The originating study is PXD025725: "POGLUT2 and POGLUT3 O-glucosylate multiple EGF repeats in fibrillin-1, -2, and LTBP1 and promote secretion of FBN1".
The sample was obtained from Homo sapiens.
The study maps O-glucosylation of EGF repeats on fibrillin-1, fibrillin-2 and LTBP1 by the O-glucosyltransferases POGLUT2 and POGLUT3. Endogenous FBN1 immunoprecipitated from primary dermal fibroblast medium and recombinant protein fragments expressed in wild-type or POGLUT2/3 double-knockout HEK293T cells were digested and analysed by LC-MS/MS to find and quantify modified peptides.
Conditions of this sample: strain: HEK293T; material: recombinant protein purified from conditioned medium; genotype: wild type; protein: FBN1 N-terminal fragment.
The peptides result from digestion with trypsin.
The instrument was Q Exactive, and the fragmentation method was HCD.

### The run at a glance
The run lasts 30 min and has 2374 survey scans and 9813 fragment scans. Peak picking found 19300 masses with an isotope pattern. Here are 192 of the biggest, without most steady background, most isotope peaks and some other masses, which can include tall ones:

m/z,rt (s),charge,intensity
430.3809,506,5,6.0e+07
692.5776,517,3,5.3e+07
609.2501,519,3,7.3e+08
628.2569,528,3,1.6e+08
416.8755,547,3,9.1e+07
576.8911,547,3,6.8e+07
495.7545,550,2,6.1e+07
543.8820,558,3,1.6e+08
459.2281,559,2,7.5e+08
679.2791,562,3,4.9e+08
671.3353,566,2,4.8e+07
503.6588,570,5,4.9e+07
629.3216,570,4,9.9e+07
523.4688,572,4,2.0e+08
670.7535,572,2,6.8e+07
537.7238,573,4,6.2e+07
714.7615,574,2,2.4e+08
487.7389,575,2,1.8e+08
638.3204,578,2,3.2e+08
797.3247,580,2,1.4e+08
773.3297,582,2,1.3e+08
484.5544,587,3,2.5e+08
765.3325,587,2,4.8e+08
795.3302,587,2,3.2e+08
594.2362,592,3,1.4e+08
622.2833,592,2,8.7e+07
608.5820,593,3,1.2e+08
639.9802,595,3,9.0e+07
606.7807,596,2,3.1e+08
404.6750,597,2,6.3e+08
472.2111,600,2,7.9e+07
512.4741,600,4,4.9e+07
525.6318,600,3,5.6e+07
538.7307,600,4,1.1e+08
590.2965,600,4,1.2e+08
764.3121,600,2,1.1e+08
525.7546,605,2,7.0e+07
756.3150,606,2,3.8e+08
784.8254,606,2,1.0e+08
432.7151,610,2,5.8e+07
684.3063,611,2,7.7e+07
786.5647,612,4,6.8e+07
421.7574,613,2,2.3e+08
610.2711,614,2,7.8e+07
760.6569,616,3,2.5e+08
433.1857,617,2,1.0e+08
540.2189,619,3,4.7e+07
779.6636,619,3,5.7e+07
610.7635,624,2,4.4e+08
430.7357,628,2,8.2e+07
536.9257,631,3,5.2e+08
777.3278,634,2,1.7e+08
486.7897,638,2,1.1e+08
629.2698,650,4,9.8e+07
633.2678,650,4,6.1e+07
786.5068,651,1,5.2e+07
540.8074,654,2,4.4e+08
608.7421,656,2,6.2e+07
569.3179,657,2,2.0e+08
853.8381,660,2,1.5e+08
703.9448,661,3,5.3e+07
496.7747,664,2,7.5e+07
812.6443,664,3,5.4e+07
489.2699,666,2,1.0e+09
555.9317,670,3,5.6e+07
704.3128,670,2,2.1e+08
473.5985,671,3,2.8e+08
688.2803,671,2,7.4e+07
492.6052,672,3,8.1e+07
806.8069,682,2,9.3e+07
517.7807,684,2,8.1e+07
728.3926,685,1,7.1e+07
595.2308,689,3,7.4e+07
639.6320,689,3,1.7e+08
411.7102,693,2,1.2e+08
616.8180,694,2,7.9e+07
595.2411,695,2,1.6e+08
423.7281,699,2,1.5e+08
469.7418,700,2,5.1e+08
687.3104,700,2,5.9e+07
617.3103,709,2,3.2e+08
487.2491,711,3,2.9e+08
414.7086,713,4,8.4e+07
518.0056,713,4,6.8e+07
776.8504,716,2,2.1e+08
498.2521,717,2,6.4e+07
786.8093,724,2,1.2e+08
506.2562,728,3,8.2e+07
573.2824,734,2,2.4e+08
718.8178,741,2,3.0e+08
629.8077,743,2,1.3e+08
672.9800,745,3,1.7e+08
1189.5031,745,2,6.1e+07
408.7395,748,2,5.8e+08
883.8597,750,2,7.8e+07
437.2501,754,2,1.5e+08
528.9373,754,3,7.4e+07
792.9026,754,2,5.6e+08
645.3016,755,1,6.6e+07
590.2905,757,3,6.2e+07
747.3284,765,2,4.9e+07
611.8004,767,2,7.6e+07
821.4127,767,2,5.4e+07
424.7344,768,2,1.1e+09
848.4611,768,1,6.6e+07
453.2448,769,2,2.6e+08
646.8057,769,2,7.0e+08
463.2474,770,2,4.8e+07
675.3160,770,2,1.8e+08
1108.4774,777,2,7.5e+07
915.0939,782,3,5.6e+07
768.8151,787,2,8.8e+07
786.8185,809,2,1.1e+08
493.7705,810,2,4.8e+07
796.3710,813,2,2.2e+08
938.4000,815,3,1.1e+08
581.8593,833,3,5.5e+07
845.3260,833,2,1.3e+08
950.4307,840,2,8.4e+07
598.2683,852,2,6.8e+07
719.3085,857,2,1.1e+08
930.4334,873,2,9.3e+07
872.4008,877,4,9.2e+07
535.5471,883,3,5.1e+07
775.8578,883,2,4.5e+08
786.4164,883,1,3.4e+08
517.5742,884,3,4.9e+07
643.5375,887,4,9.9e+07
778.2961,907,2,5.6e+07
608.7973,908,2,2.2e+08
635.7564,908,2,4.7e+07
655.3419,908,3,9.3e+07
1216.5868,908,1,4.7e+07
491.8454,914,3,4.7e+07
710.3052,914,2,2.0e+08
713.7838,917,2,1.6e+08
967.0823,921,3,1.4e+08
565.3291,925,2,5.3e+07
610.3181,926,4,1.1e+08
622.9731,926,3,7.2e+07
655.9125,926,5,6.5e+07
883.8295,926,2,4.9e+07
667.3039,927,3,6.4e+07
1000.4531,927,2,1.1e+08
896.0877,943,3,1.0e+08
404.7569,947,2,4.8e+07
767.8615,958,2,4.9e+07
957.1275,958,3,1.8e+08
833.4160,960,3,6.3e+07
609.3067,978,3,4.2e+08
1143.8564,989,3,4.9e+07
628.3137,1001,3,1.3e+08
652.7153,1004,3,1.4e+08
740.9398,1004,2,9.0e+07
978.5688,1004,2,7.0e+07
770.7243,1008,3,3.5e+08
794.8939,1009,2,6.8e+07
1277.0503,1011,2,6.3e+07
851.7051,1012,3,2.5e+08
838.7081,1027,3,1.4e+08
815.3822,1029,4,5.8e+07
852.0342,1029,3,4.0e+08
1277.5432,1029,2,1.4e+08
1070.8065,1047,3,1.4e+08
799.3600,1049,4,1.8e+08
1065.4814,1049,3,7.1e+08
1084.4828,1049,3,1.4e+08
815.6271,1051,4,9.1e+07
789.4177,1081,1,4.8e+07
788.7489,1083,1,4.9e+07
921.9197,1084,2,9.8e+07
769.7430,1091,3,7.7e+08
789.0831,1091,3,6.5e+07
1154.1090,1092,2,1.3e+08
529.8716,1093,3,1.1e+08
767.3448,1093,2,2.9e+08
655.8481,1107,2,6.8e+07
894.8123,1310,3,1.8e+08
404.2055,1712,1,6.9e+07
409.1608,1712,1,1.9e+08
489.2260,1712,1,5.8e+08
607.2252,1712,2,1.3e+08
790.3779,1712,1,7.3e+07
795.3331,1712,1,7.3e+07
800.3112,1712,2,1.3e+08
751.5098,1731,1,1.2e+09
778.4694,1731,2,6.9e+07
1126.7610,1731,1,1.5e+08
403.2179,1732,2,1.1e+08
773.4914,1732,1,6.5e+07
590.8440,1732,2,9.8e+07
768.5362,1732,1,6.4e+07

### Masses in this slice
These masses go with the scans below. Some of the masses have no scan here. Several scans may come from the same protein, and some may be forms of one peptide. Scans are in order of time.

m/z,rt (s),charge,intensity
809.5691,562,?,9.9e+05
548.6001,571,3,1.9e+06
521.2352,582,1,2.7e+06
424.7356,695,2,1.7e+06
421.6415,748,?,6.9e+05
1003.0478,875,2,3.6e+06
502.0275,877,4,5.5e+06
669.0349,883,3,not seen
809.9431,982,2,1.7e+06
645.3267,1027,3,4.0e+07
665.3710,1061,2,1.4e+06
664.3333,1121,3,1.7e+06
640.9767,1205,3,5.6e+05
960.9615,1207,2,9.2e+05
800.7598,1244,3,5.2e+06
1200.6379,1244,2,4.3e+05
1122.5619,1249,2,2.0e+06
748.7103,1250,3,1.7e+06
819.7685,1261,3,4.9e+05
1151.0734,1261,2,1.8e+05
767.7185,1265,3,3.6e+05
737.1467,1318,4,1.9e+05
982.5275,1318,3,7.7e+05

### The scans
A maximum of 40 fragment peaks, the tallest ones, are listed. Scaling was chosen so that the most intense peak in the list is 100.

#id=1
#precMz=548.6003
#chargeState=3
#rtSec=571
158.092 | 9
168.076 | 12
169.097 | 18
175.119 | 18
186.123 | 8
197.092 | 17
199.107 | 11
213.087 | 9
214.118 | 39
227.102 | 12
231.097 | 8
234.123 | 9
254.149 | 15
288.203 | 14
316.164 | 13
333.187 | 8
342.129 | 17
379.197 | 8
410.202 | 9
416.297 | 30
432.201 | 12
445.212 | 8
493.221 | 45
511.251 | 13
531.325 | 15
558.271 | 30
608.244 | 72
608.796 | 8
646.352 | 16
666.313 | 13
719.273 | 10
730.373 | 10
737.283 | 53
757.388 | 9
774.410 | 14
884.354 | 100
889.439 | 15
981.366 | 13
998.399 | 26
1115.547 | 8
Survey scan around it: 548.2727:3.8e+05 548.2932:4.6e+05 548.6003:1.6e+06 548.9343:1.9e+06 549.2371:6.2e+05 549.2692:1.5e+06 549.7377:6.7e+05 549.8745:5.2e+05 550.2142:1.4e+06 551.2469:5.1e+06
Matches:
  QGIETPEDQN(deam)DLRK 0.98
From: Splicing factor 1 (SF1, Q15637)
Assignments:
a(2): 158.092
b(2)-H2O: 168.076
PED internal: 342.129
y(6)-NH3 2+: 379.197
b(4)-H2O: 410.202
y(3): 416.297
b(5)-H2O: 511.251
y(4): 531.325
y(9) 2+: 558.271
y(10) 2+: 608.796
y(5): 646.352
y(6)-NH3: 757.388
y(6): 774.410
y(7): 889.439

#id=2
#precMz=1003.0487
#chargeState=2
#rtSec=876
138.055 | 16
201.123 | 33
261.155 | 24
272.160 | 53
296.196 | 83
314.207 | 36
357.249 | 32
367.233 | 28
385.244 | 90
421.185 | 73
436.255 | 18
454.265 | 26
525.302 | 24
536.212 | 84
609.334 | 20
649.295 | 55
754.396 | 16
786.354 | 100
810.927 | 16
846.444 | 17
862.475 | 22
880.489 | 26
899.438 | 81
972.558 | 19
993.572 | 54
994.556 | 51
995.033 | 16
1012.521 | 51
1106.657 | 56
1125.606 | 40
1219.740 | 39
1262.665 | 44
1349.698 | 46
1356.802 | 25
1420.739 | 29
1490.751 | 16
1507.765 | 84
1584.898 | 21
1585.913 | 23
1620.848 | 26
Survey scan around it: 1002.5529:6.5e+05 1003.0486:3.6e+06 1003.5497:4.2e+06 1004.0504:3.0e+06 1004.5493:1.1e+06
Matches:
  LSLAISASHLILHIDC(cam)NK 0.99
From: Protein kinase C-binding protein NELL2 (NELL2, Q99435)
Assignments:
b(2): 201.123
y(2): 261.155
SLA internal: 272.160
b(3)-H2O: 296.196
b(3): 314.207
a(4): 357.249
b(4)-H2O: 367.233
b(4): 385.244
y(3): 421.185
y(4): 536.212
y(5): 649.295
y(6): 786.354
y(14) 2+: 810.927
y(15) 2+: 846.444
b(9)-H2O: 862.475
b(9): 880.489
y(7): 899.438
b(10): 993.572
y(8): 1012.521
b(11): 1106.657
y(9): 1125.606
b(12): 1219.740
y(10): 1262.665
y(11): 1349.698
b(13): 1356.802
y(12): 1420.739
y(13)-NH3: 1490.751
y(13): 1507.765
b(15): 1584.898
b(15) iso1: 1585.913
y(14): 1620.848

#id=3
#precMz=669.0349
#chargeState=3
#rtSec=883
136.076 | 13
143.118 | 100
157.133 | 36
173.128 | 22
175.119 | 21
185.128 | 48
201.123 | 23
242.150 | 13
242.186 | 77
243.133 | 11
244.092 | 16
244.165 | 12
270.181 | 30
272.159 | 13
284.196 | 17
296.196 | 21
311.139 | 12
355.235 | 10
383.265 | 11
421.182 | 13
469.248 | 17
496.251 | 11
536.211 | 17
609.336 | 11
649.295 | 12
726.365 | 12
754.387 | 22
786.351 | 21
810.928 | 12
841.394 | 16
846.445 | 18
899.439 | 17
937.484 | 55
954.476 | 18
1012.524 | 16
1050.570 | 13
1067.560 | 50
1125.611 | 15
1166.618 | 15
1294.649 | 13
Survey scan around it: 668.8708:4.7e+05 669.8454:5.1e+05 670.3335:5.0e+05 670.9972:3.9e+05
Same neutral mass as scan 2, at another charge and at about the same time. The peaks in common include that scan's y(4), y(5), y(6), y(7), y(8), y(9), y(14) 2+ and y(15) 2+.
Matches:
  LSLAISASHLILHIDC(cam)NK 0.99
From: Protein kinase C-binding protein NELL2 (NELL2, Q99435)
Assignments:
a(2): 173.128
b(2): 201.123
SLA internal: 272.159
b(3)-H2O: 296.196
y(3): 421.182
y(4): 536.211
y(5): 649.295
y(13) 2+: 754.387
y(6): 786.351
y(14) 2+: 810.928
y(15) 2+: 846.445
y(7): 899.439
y(8): 1012.524
y(9): 1125.611

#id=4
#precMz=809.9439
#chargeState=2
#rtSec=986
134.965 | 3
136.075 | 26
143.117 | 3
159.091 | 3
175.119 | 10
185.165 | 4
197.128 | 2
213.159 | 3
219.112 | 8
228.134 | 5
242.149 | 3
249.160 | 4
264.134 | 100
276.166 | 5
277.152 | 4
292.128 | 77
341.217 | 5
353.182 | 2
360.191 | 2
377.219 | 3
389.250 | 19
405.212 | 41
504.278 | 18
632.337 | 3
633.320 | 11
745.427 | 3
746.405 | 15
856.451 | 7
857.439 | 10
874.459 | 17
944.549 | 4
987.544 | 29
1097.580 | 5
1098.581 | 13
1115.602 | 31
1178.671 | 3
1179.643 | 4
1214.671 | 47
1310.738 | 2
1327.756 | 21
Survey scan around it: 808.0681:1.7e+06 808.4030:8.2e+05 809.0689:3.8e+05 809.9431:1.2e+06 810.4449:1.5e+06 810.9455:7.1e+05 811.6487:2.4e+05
Matches:
  (cam)-AYIVQLQIEDLTR 0.70
From: Splicing factor 1 (SF1, Q15637), if the peptide is right
Assignments:
Y immonium: 136.075
y(1): 175.119
IV-CO internal: 185.165
IV internal: 213.159
VQ internal: 228.134
QL internal: 242.149
YI-CO internal: 249.160
a(2): 264.134
y(2): 276.166
YI internal: 277.152
b(2): 292.128
IVQ internal: 341.217
a(3): 377.219
y(3): 389.250
b(3): 405.212
b(4): 504.278
b(5): 632.337
y(5): 633.320
b(6): 745.427
y(6): 746.405
b(7)-NH3: 856.451
y(7)-NH3: 857.439
y(7): 874.459
y(8): 987.544
b(9)-NH3: 1098.581
b(9): 1115.602
y(10): 1214.671
y(11)-NH3: 1310.738
y(11): 1327.756

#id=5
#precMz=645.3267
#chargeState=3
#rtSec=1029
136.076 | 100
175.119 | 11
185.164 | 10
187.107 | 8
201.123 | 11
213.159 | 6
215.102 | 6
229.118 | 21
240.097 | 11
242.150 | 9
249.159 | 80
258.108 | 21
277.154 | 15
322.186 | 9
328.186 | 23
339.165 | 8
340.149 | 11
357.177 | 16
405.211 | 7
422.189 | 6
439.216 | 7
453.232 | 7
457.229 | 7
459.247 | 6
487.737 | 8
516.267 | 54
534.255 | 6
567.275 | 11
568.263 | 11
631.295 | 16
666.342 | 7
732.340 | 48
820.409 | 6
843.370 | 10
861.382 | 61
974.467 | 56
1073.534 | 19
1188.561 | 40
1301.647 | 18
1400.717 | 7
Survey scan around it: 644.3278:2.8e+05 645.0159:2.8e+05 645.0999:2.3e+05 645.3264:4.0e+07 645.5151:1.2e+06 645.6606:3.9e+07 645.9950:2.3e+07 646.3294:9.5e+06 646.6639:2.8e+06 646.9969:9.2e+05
Matches:
  YLQEVIDVLETDGHFR 0.99
From: Nucleobindin-1 (NUCB1, Q02818)
Assignments:
Y immonium: 136.076
y(1): 175.119
VI-CO internal: 185.164
DV-CO internal: 187.107
EV-CO internal: 201.123
VI internal: 213.159
DV internal: 215.102
EV internal: 229.118
QE-H2O internal: 240.097
LQ internal: 242.150
a(2): 249.159
QE internal: 258.108
b(2): 277.154
y(2): 322.186
VID internal: 328.186
QEV-H2O internal: 339.165
QEV internal: 357.177
b(3): 405.211
y(7)-H2O 2+: 422.189
EVID internal: 457.229
y(3): 459.247
y(8) 2+: 487.737
y(4): 516.267
b(4): 534.255
y(5): 631.295
y(6): 732.340
y(14)-H2O 2+: 820.409
y(7)-H2O: 843.370
y(7): 861.382
y(8): 974.467
y(9): 1073.534
y(10): 1188.561
y(11): 1301.647
y(12): 1400.717

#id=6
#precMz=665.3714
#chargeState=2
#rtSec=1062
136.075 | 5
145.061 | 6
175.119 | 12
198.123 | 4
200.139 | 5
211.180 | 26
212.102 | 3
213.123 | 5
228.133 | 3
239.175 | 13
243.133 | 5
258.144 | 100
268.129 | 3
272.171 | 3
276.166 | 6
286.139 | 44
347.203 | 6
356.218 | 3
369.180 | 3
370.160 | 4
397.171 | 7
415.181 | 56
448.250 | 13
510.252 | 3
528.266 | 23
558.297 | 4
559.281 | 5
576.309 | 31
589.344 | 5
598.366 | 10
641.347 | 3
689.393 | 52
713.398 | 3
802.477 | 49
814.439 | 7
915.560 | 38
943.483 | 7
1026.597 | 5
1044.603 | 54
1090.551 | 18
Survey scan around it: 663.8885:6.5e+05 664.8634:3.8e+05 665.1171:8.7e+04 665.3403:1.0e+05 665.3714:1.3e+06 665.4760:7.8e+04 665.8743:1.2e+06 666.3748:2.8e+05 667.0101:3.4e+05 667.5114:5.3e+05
Matches:
  (cam)-DLELLIQTATR 0.35
  D(cam)LELLIQTATR 0.20
The peaks do not settle the modification site.
From: Nucleobindin-1 (NUCB1, Q02818), if the peptide is right
Assignments (best match):
a(1): 145.061
y(1): 175.119
LE internal: 243.133
a(2): 258.144
b(2)-H2O: 268.129
y(2): 276.166
b(2): 286.139
y(3): 347.203
LEL internal: 356.218
b(3)-H2O: 397.171
b(3): 415.181
y(4): 448.250
b(4)-H2O: 510.252
b(4): 528.266
y(5)-H2O: 558.297
y(5)-NH3: 559.281
y(5): 576.309
b(5): 641.347
y(6): 689.393
y(7): 802.477
y(8): 915.560
y(9)-H2O: 1026.597
y(9): 1044.603

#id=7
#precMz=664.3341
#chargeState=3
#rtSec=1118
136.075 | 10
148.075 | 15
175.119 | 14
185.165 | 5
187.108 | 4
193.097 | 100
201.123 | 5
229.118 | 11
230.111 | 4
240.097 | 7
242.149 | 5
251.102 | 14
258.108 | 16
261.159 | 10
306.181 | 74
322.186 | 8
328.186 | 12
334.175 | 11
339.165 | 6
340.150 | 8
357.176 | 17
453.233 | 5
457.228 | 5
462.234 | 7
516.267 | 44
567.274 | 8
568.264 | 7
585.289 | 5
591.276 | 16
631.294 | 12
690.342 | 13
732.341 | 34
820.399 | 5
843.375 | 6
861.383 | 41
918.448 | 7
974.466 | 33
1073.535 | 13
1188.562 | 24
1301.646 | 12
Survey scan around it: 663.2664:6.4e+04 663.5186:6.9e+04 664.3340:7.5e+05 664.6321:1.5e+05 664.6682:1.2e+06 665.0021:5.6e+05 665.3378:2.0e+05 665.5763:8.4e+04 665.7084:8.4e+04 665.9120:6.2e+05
Compared with scan 5, the neutral mass is about 57.02 Da heavier. Recurring here: scan 5's y(4), y(5), y(6), y(7), y(8), y(9), y(10) and y(11). Shifted by that mass: scan 5's b(2) to 334.175, b(3) to 462.234, b(4) to 591.276.
Matches:
  (cam)-YLQEVIDVLETDGHFR 0.75
From: Nucleobindin-1 (NUCB1, Q02818), if the peptide is right
Assignments:
Y immonium: 136.075
y(1): 175.119
a(1): 193.097
EV-CO internal: 201.123
EV internal: 229.118
QE-CO internal: 230.111
QE-H2O internal: 240.097
LQ internal: 242.149
QE internal: 258.108
a(2): 306.181
y(2): 322.186
VID internal: 328.186
b(2): 334.175
QEV-H2O internal: 339.165
QEV internal: 357.176
EVID internal: 457.228
b(3): 462.234
y(4): 516.267
b(4): 591.276
y(5): 631.294
b(5): 690.342
y(6): 732.341
y(14)-H2O 2+: 820.399
y(7)-H2O: 843.375
y(7): 861.383
b(7): 918.448
y(8): 974.466
y(9): 1073.535
y(10): 1188.562
y(11): 1301.646

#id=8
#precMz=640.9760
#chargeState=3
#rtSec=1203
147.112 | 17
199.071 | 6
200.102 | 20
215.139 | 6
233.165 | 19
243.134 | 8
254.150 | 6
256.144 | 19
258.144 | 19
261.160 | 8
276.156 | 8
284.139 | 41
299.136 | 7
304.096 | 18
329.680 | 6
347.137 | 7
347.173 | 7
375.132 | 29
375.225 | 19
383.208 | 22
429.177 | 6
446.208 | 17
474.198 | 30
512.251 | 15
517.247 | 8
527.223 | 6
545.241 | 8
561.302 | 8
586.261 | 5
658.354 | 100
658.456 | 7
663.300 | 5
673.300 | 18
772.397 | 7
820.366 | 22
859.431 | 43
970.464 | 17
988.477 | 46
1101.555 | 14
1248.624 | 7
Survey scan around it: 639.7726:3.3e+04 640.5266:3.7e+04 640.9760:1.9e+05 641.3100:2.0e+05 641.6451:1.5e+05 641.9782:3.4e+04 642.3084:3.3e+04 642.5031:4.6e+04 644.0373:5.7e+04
Matches:
  N(deam)GMAVAQFLESNPWVEK 0.98
From: Cystathionine gamma-lyase (CTH, P32929)
Assignments:
y(1): 147.112
AQ internal: 200.102
LE-CO internal: 215.139
FL-CO internal: 233.165
LE internal: 243.134
PW-CO internal: 256.144
y(2)-H2O: 258.144
FL internal: 261.160
y(2): 276.156
PW internal: 284.139
SNP internal: 299.136
b(3): 304.096
y(5) 2+: 329.680
a(4): 347.137
AQF internal: 347.173
b(4): 375.132
y(3): 375.225
PWV internal: 383.208
a(5): 446.208
b(5): 474.198
PWVE internal: 512.251
a(6): 517.247
b(6)-H2O: 527.223
b(6): 545.241
y(4): 561.302
y(5): 658.354
b(7): 673.300
y(6): 772.397
b(8): 820.366
y(7): 859.431
y(8)-H2O: 970.464
y(8): 988.477
y(9): 1101.555
y(10): 1248.624

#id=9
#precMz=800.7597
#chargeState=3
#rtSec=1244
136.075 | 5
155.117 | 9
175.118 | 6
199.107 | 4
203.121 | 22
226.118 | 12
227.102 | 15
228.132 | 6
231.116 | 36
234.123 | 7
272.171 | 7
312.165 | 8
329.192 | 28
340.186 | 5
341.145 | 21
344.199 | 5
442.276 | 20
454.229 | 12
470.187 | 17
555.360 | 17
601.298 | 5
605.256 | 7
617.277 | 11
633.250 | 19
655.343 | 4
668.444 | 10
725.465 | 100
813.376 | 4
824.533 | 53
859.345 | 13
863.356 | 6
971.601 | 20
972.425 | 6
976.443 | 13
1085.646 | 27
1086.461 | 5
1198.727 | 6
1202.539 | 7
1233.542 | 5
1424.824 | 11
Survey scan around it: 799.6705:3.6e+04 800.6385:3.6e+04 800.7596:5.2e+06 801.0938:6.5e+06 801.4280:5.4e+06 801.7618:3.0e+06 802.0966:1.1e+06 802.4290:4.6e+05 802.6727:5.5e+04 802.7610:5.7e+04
Matches:
  VMIPQDEYPEINFVGLLIGPR 0.99
From: Splicing factor 1 (SF1, Q15637)
Assignments:
Y immonium: 136.075
y(1): 175.118
PE-CO internal: 199.107
a(2): 203.121
PQ internal: 226.118
PE internal: 227.102
IN internal: 228.132
b(2): 231.116
y(2): 272.171
y(3)-NH3: 312.165
y(3): 329.192
PEI internal: 340.186
PQD internal: 341.145
b(3): 344.199
y(4): 442.276
IPQD internal: 454.229
PQDE internal: 470.187
y(5): 555.360
PEINF internal: 601.298
PQDEY internal: 633.250
y(6): 668.444
y(7): 725.465
b(7): 813.376
y(8): 824.533
y(9): 971.601
b(8): 976.443
y(10): 1085.646
y(11): 1198.727
b(10): 1202.539
y(13): 1424.824

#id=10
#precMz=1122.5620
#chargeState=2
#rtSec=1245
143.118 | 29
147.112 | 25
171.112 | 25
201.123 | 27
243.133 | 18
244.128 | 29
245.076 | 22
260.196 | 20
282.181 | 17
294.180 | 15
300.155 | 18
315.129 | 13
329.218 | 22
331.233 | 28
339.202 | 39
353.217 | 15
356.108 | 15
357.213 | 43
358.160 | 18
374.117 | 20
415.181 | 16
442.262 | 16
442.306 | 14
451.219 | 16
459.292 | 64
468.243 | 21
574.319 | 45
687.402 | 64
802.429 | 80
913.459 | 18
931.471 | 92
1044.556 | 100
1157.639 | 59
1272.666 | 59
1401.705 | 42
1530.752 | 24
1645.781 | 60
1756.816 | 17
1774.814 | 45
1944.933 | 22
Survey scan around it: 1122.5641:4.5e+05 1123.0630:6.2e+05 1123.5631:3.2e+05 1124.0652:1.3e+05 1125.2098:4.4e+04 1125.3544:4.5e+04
Matches:
  LSVGLEDEEDLLEDLDQALK 0.99
From: Cystathionine gamma-lyase (CTH, P32929)
Assignments:
GL-CO internal: 143.118
y(1): 147.112
GL internal: 171.112
b(2): 201.123
LE internal: 243.133
SVG internal: 244.128
ED internal: 245.076
y(2): 260.196
b(3)-H2O: 282.181
GLE internal: 300.155
DQA internal: 315.129
a(4): 329.218
y(3): 331.233
b(4)-H2O: 339.202
EDE-H2O internal: 356.108
b(4): 357.213
LED internal: 358.160
EDE internal: 374.117
GLED internal: 415.181
y(4)-NH3: 442.262
y(4): 459.292
y(5): 574.319
y(6): 687.402
y(7): 802.429
y(8)-H2O: 913.459
y(8): 931.471
y(9): 1044.556
y(10): 1157.639
y(11): 1272.666
y(12): 1401.705
y(13): 1530.752
y(14): 1645.781
y(15)-H2O: 1756.816
y(15): 1774.814
y(17): 1944.933

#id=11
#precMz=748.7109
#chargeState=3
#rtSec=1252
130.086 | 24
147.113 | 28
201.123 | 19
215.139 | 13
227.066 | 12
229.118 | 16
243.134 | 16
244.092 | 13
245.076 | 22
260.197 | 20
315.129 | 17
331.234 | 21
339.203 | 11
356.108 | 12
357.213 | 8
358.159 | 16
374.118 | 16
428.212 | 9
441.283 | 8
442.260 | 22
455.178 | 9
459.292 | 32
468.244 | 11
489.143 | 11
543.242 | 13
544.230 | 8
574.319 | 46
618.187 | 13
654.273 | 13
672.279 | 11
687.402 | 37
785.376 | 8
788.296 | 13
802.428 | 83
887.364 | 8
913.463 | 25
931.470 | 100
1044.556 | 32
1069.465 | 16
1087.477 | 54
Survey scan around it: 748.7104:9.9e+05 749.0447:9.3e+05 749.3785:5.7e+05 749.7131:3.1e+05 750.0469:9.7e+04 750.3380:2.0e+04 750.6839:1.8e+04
The same neutral mass as scan 10, at another charge and at about the same time. Shared peaks include scan 10's y(2), y(3), y(4), y(5), y(6), y(7), y(8) and y(9).
Matches:
  LSVGLEDEEDLLEDLDQALK 0.99
From: Cystathionine gamma-lyase (CTH, P32929)
Assignments:
y(1)-NH3: 130.086
y(1): 147.113
b(2): 201.123
LE-CO internal: 215.139
ED-H2O internal: 227.066
DL internal: 229.118
LE internal: 243.134
DQ internal: 244.092
ED internal: 245.076
y(2): 260.197
DQA internal: 315.129
y(3): 331.234
b(4)-H2O: 339.203
EDE-H2O internal: 356.108
b(4): 357.213
LED internal: 358.159
EDE internal: 374.118
LDQA internal: 428.212
y(4)-H2O: 441.283
y(4)-NH3: 442.260
y(4): 459.292
DEED internal: 489.143
y(5): 574.319
y(6): 687.402
y(7): 802.428
y(8)-H2O: 913.463
y(8): 931.470
y(9): 1044.556
b(10)-H2O: 1069.465
b(10): 1087.477

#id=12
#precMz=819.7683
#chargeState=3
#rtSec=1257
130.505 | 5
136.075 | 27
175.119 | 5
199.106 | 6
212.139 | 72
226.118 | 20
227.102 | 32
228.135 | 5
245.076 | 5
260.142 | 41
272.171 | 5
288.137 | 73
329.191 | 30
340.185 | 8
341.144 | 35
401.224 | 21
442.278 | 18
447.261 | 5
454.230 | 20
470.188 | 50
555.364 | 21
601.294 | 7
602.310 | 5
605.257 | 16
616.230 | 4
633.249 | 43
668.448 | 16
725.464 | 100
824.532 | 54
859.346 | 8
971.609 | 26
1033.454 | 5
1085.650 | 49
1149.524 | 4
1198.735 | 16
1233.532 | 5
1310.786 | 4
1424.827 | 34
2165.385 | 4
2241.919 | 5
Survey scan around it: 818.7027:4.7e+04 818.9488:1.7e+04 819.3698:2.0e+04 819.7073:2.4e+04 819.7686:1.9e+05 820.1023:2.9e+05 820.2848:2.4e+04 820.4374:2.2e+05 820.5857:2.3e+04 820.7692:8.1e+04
Relative to scan 9, this peptide measures about 57.03 Da heavier. Recurring here: that scan's y(5), y(6), y(7), y(8), y(9), y(10), y(11) and y(13). Shifted by that mass: scan 9's b(2) to 288.137, b(3) to 401.224, b(8) to 1033.454.
Matches:
  (cam)-VMIPQDEYPEINFVGLLIGPR 0.65
  VM(cam)IPQDEYPEINFVGLLIGPR 0.10
The peaks do not settle the modification site.
From: Splicing factor 1 (SF1, Q15637), if the peptide is right
Assignments (best match):
Y immonium: 136.075
y(1): 175.119
PE-CO internal: 199.106
PQ internal: 226.118
PE internal: 227.102
IN internal: 228.135
DE internal: 245.076
a(2): 260.142
y(2): 272.171
b(2): 288.137
y(3): 329.191
PEI internal: 340.185
PQD internal: 341.144
b(3): 401.224
y(4): 442.278
IPQD internal: 454.230
PQDE internal: 470.188
y(5): 555.364
PEINF internal: 601.294
PQDEY internal: 633.249
y(6): 668.448
y(7): 725.464
y(8): 824.532
y(9): 971.609
b(8): 1033.454
y(10): 1085.650
y(11): 1198.735
y(13): 1424.827

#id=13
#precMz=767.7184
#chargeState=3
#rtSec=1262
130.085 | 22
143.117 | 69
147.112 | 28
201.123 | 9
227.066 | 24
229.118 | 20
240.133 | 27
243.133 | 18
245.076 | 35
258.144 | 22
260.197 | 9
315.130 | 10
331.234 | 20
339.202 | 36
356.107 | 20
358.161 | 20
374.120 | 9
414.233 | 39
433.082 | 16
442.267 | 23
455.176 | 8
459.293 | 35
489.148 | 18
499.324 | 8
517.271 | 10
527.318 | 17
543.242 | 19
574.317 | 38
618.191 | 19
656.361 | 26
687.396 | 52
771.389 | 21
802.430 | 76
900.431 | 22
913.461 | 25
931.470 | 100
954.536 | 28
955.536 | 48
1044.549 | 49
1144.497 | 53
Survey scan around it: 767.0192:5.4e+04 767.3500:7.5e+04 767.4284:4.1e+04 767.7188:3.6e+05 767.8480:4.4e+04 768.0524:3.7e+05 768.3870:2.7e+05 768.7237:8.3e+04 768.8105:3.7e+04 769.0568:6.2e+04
Against scan 11, this peptide measures about 57.02 Da heavier. The peaks in common include that scan's y(2), y(3), y(4), y(5), y(6), y(7), y(8) and y(9). Shifted by that mass: that scan's b(2) to 258.144, b(4) to 414.233, b(10) to 1144.497.
Matches:
  (cam)-LSVGLEDEEDLLEDLDQALK 0.75
From: Cystathionine gamma-lyase (CTH, P32929), if the peptide is right
Assignments:
y(1)-NH3: 130.085
a(1): 143.117
y(1): 147.112
DL-CO internal: 201.123
ED-H2O internal: 227.066
DL internal: 229.118
b(2)-H2O: 240.133
LE internal: 243.133
ED internal: 245.076
b(2): 258.144
y(2): 260.197
DQA internal: 315.130
y(3): 331.234
b(3)-H2O: 339.202
EDE-H2O internal: 356.107
LED internal: 358.161
EDE internal: 374.120
b(4): 414.233
y(4)-NH3: 442.267
y(4): 459.293
DEED internal: 489.148
a(5): 499.324
b(5): 527.318
y(5): 574.317
b(6): 656.361
y(6): 687.396
b(7): 771.389
y(7): 802.430
b(8): 900.431
y(8)-H2O: 913.461
y(8): 931.470
y(9): 1044.549
b(10): 1144.497

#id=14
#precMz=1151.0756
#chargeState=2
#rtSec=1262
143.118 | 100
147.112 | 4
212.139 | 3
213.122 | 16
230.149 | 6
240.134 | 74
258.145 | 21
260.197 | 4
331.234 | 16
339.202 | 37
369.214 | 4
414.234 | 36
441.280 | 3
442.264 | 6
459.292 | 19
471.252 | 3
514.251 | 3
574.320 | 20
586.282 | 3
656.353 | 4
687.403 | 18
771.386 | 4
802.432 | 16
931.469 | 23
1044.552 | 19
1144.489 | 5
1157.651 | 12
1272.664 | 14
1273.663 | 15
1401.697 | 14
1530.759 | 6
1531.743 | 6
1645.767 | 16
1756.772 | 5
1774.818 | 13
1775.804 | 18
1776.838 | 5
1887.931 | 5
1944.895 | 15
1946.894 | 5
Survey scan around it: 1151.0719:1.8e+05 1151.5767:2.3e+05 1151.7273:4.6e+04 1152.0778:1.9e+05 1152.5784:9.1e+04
Against scan 11, this peptide measures about 57.03 Da heavier. Shared peaks include that scan's y(2), y(3), y(4), y(5), y(6), y(7), y(8) and y(9). Moved by the same mass: scan 11's b(2) to 258.145, b(4) to 414.234, b(10) to 1144.489.
Matches:
  (cam)-LSVGLEDEEDLLEDLDQALK 0.70
From: Cystathionine gamma-lyase (CTH, P32929), if the peptide is right
Assignments:
a(1): 143.118
y(1): 147.112
a(2): 230.149
b(2)-H2O: 240.134
b(2): 258.145
y(2): 260.197
y(3): 331.234
b(3)-H2O: 339.202
b(4): 414.234
y(4)-H2O: 441.280
y(4)-NH3: 442.264
y(4): 459.292
y(5): 574.320
b(6): 656.353
y(6): 687.403
b(7): 771.386
y(7): 802.432
y(8): 931.469
y(9): 1044.552
b(10): 1144.489
y(10): 1157.651
y(11): 1272.664
y(11) iso1: 1273.663
y(12): 1401.697
y(13): 1530.759
y(14): 1645.767
y(15): 1774.818
y(16): 1887.931
y(17): 1944.895

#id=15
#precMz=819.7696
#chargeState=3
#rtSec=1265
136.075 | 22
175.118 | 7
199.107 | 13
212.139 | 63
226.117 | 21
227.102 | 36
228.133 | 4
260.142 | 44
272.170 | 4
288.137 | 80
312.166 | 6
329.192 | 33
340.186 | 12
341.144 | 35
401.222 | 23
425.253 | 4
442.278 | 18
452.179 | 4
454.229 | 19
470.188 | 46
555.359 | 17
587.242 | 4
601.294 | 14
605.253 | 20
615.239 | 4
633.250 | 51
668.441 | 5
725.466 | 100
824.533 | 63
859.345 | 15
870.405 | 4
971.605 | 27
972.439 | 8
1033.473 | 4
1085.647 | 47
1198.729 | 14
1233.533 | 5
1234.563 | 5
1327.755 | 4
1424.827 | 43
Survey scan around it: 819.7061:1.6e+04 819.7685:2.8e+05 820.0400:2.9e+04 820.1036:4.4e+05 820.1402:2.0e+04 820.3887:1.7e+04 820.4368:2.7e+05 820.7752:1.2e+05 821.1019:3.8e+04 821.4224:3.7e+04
Compared with scan 9, this peptide measures about 57.03 Da heavier. The peaks in common include scan 9's y(5), y(6), y(7), y(8), y(9), y(10), y(11) and y(13). Moved by the same mass: that scan's b(2) to 288.137, b(3) to 401.222, b(7) to 870.405, b(8) to 1033.473.
Matches:
  (cam)-VMIPQDEYPEINFVGLLIGPR 0.65
  VM(cam)IPQDEYPEINFVGLLIGPR 0.10
The peaks do not settle the modification site.
From: Splicing factor 1 (SF1, Q15637), if the peptide is right
Assignments (best match):
Y immonium: 136.075
y(1): 175.118
PE-CO internal: 199.107
PQ internal: 226.117
PE internal: 227.102
IN internal: 228.133
a(2): 260.142
y(2): 272.170
b(2): 288.137
y(3)-NH3: 312.166
y(3): 329.192
PEI internal: 340.186
PQD internal: 341.144
b(3): 401.222
y(4)-NH3: 425.253
y(4): 442.278
IPQD internal: 454.229
PQDE internal: 470.188
y(5): 555.359
PEINF internal: 601.294
PQDEY internal: 633.250
y(6): 668.441
y(7): 725.466
y(8): 824.533
b(7): 870.405
y(9): 971.605
b(8): 1033.473
y(10): 1085.647
y(11): 1198.729
y(12): 1327.755
y(13): 1424.827

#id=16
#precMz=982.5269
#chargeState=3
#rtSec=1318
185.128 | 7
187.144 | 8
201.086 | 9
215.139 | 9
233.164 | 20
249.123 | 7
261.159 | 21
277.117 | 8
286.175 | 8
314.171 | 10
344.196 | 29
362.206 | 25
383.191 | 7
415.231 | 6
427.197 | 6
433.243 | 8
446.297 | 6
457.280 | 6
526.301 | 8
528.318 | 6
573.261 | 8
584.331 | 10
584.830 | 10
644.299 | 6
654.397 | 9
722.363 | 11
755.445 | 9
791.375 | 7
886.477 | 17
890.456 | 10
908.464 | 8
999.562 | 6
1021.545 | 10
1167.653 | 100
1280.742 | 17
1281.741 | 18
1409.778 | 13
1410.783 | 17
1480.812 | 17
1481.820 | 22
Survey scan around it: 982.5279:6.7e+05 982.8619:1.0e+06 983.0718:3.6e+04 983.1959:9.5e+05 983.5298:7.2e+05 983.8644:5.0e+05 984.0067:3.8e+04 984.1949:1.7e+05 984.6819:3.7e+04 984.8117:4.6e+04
Matches:
  LFTLAESLGGFESLAELPAIMTHASVLK 0.90
From: Cystathionine gamma-lyase (CTH, P32929)
Assignments:
LA internal: 185.128
AE internal: 201.086
y(4)-NH3 2+: 215.139
a(2): 233.164
FT internal: 249.123
b(2): 261.159
FE internal: 277.117
TLA internal: 286.175
LAE internal: 314.171
b(3)-H2O: 344.196
b(3): 362.206
FTLA internal: 433.243
y(4): 446.297
b(4)-H2O: 457.280
b(5)-H2O: 528.318
y(11) 2+: 584.331
y(11) 2+ iso1: 584.830
y(6): 654.397
y(7): 755.445
y(8): 886.477
y(9): 999.562
y(11): 1167.653
y(12): 1280.742
y(12) iso1: 1281.741
y(13): 1409.778
y(13) iso1: 1410.783
y(14): 1480.812
y(14) iso1: 1481.820

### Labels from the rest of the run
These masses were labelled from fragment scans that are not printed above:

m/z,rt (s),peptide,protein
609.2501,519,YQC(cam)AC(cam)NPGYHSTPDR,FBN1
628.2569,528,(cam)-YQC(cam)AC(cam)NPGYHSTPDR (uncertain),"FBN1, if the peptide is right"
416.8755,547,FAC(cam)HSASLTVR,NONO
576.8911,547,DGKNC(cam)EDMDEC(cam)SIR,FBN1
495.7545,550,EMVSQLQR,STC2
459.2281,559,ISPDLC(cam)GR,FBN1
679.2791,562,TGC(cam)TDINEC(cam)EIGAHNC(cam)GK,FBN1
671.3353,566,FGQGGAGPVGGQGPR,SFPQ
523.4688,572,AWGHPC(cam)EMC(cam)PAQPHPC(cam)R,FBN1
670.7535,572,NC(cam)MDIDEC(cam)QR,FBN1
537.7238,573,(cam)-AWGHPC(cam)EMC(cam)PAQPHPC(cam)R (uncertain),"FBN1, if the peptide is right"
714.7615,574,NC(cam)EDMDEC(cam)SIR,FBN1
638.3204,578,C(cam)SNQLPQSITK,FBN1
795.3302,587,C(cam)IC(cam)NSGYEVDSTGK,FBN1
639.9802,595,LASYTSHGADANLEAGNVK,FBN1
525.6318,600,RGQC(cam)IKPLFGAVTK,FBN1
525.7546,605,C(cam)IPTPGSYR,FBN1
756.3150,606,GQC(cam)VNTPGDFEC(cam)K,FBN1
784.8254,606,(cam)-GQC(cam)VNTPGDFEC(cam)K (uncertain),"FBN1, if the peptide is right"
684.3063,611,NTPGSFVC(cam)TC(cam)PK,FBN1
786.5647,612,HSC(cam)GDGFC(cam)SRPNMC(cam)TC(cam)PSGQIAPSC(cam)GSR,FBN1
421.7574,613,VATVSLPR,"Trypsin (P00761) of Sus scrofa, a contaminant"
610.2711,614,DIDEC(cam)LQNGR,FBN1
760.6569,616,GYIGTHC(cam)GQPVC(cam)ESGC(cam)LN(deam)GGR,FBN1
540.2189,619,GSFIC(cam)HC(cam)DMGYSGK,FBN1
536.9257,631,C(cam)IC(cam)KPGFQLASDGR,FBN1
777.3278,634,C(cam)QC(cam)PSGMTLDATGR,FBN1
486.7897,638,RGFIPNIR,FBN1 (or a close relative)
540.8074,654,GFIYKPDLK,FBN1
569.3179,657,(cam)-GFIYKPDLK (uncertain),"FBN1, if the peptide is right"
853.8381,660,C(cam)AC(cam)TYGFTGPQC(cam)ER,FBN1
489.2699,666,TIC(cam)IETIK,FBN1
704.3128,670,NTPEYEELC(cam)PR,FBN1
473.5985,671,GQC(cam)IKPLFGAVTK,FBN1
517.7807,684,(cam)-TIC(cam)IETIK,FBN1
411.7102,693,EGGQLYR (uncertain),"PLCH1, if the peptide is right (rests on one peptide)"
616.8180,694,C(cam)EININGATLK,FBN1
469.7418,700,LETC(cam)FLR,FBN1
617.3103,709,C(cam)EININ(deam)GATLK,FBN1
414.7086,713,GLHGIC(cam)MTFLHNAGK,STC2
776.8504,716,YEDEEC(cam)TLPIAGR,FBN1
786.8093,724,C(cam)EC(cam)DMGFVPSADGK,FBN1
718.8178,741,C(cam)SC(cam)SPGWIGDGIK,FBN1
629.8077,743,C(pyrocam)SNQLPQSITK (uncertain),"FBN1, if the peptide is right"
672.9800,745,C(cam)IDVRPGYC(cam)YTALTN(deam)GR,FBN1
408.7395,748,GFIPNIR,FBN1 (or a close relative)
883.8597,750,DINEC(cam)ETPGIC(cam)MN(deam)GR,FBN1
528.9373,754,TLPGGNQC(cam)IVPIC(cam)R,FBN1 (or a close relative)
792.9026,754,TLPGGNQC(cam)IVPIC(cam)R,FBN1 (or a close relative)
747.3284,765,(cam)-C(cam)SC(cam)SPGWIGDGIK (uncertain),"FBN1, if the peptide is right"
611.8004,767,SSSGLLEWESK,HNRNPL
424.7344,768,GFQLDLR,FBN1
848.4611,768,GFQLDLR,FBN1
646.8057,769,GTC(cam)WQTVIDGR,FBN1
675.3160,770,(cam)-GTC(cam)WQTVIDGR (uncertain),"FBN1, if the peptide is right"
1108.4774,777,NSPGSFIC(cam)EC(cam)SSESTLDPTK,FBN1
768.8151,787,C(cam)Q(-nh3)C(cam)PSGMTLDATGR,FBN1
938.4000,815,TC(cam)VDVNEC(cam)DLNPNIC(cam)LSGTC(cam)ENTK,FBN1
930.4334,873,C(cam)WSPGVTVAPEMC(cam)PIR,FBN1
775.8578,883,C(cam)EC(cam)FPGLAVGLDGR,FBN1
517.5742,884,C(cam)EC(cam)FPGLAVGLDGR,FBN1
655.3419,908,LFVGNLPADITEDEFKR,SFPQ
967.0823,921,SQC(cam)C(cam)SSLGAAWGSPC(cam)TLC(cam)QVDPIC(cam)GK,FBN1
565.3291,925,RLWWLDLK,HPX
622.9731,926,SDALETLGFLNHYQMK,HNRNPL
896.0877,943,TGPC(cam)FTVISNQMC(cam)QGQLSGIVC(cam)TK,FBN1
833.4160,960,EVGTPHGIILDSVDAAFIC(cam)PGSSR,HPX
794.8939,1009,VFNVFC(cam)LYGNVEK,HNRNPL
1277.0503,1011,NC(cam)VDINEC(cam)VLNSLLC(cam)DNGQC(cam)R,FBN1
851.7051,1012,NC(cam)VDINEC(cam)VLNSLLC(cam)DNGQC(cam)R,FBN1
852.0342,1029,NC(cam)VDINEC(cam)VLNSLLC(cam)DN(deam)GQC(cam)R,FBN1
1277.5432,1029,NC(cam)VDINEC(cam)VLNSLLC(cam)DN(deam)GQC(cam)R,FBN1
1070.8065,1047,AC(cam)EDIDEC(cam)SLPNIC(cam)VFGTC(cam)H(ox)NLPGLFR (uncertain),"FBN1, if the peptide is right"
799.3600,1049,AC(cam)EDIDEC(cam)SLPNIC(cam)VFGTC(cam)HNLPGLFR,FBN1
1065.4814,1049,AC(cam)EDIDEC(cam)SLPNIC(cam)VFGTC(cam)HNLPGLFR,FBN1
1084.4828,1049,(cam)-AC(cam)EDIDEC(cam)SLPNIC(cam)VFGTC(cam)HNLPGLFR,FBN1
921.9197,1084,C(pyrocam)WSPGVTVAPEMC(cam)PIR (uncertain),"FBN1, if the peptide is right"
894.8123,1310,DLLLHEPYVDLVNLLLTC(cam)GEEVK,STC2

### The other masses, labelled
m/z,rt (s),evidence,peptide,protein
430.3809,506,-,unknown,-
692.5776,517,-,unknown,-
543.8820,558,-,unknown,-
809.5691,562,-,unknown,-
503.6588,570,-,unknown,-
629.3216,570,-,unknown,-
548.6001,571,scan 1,QGIETPEDQN(deam)DLRK,SF1
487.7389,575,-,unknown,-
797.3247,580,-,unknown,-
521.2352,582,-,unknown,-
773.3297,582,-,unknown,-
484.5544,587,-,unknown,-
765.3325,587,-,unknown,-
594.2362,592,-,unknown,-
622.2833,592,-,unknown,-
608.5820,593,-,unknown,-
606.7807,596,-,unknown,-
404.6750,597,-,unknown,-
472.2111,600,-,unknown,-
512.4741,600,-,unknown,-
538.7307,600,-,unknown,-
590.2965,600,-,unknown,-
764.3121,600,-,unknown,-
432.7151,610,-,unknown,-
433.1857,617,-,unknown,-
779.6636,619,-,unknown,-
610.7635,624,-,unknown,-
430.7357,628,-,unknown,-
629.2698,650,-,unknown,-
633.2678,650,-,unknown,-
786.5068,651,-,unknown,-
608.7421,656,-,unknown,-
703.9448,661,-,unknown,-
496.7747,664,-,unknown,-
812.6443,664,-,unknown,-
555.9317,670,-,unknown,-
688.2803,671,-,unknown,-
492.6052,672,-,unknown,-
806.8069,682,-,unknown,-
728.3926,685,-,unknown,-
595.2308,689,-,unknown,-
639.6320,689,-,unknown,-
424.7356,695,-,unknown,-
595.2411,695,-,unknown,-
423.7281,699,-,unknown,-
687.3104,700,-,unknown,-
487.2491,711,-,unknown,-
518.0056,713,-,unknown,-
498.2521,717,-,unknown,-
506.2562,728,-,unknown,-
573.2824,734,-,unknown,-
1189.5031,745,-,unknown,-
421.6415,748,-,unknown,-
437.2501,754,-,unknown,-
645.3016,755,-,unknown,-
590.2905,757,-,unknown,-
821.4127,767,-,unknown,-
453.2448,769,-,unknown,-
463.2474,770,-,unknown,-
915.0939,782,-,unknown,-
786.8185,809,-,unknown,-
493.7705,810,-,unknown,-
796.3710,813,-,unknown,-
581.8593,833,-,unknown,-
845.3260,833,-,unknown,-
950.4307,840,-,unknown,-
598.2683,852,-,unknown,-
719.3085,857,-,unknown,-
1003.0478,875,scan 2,LSLAISASHLILHIDC(cam)NK,NELL2
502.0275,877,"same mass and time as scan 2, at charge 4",LSLAISASHLILHIDC(cam)NK,NELL2
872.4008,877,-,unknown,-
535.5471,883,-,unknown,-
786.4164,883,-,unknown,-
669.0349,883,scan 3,LSLAISASHLILHIDC(cam)NK,NELL2
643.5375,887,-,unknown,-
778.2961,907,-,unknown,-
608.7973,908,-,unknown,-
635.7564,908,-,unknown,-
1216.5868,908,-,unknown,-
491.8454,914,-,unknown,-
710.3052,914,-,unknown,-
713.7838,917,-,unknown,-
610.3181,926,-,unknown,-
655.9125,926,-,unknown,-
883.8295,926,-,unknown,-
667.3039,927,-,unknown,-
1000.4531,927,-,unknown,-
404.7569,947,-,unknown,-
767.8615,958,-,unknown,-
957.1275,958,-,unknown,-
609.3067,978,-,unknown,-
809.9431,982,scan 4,(cam)-AYIVQLQIEDLTR (uncertain),"SF1, if the peptide is right"
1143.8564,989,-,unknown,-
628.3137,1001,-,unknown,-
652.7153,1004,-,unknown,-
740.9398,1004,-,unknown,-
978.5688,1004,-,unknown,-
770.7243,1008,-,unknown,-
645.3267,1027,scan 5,YLQEVIDVLETDGHFR,NUCB1
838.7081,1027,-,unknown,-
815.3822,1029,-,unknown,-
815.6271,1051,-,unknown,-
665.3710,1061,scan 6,(cam)-DLELLIQTATR (only a guess),"NUCB1, if the peptide is right"
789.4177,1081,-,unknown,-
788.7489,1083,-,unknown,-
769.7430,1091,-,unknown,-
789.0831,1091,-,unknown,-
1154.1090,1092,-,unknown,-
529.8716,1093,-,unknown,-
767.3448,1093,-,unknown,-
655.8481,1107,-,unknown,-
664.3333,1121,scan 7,(cam)-YLQEVIDVLETDGHFR (uncertain),"NUCB1, if the peptide is right"
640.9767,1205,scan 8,N(deam)GMAVAQFLESNPWVEK,CTH
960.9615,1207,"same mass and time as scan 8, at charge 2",N(deam)GMAVAQFLESNPWVEK,CTH
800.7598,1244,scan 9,VMIPQDEYPEINFVGLLIGPR,SF1
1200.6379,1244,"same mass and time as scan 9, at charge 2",VMIPQDEYPEINFVGLLIGPR,SF1
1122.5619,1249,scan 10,LSVGLEDEEDLLEDLDQALK,CTH
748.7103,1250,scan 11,LSVGLEDEEDLLEDLDQALK,CTH
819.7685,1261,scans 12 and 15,(cam)-VMIPQDEYPEINFVGLLIGPR (uncertain),"SF1, if the peptide is right"
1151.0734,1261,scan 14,(cam)-LSVGLEDEEDLLEDLDQALK (uncertain),"CTH, if the peptide is right"
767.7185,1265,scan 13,(cam)-LSVGLEDEEDLLEDLDQALK (uncertain),"CTH, if the peptide is right"
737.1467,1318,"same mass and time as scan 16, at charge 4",LFTLAESLGGFESLAELPAIMTHASVLK,CTH
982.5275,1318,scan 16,LFTLAESLGGFESLAELPAIMTHASVLK,CTH
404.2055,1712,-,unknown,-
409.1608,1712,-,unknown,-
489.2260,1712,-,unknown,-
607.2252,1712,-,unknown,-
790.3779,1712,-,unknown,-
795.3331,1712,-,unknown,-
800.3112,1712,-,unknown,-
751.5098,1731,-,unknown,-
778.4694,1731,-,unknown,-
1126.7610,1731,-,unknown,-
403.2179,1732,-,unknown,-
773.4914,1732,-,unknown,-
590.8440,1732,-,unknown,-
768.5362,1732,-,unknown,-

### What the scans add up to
- Scans 1 and 9: 2 peptides of Splicing factor 1 (SF1, Q15637). These scans cover residues 140-160 and 228-241 of its 639 residues. Scans 4, 12 and 15 may belong here too.
- Scans 8, 10, 11 and 16: 3 peptides of Cystathionine gamma-lyase (CTH, P32929). These scans cover residues 272-288, 334-361 and 376-395 of its 405 residues. Scans 13 and 14 may belong here too.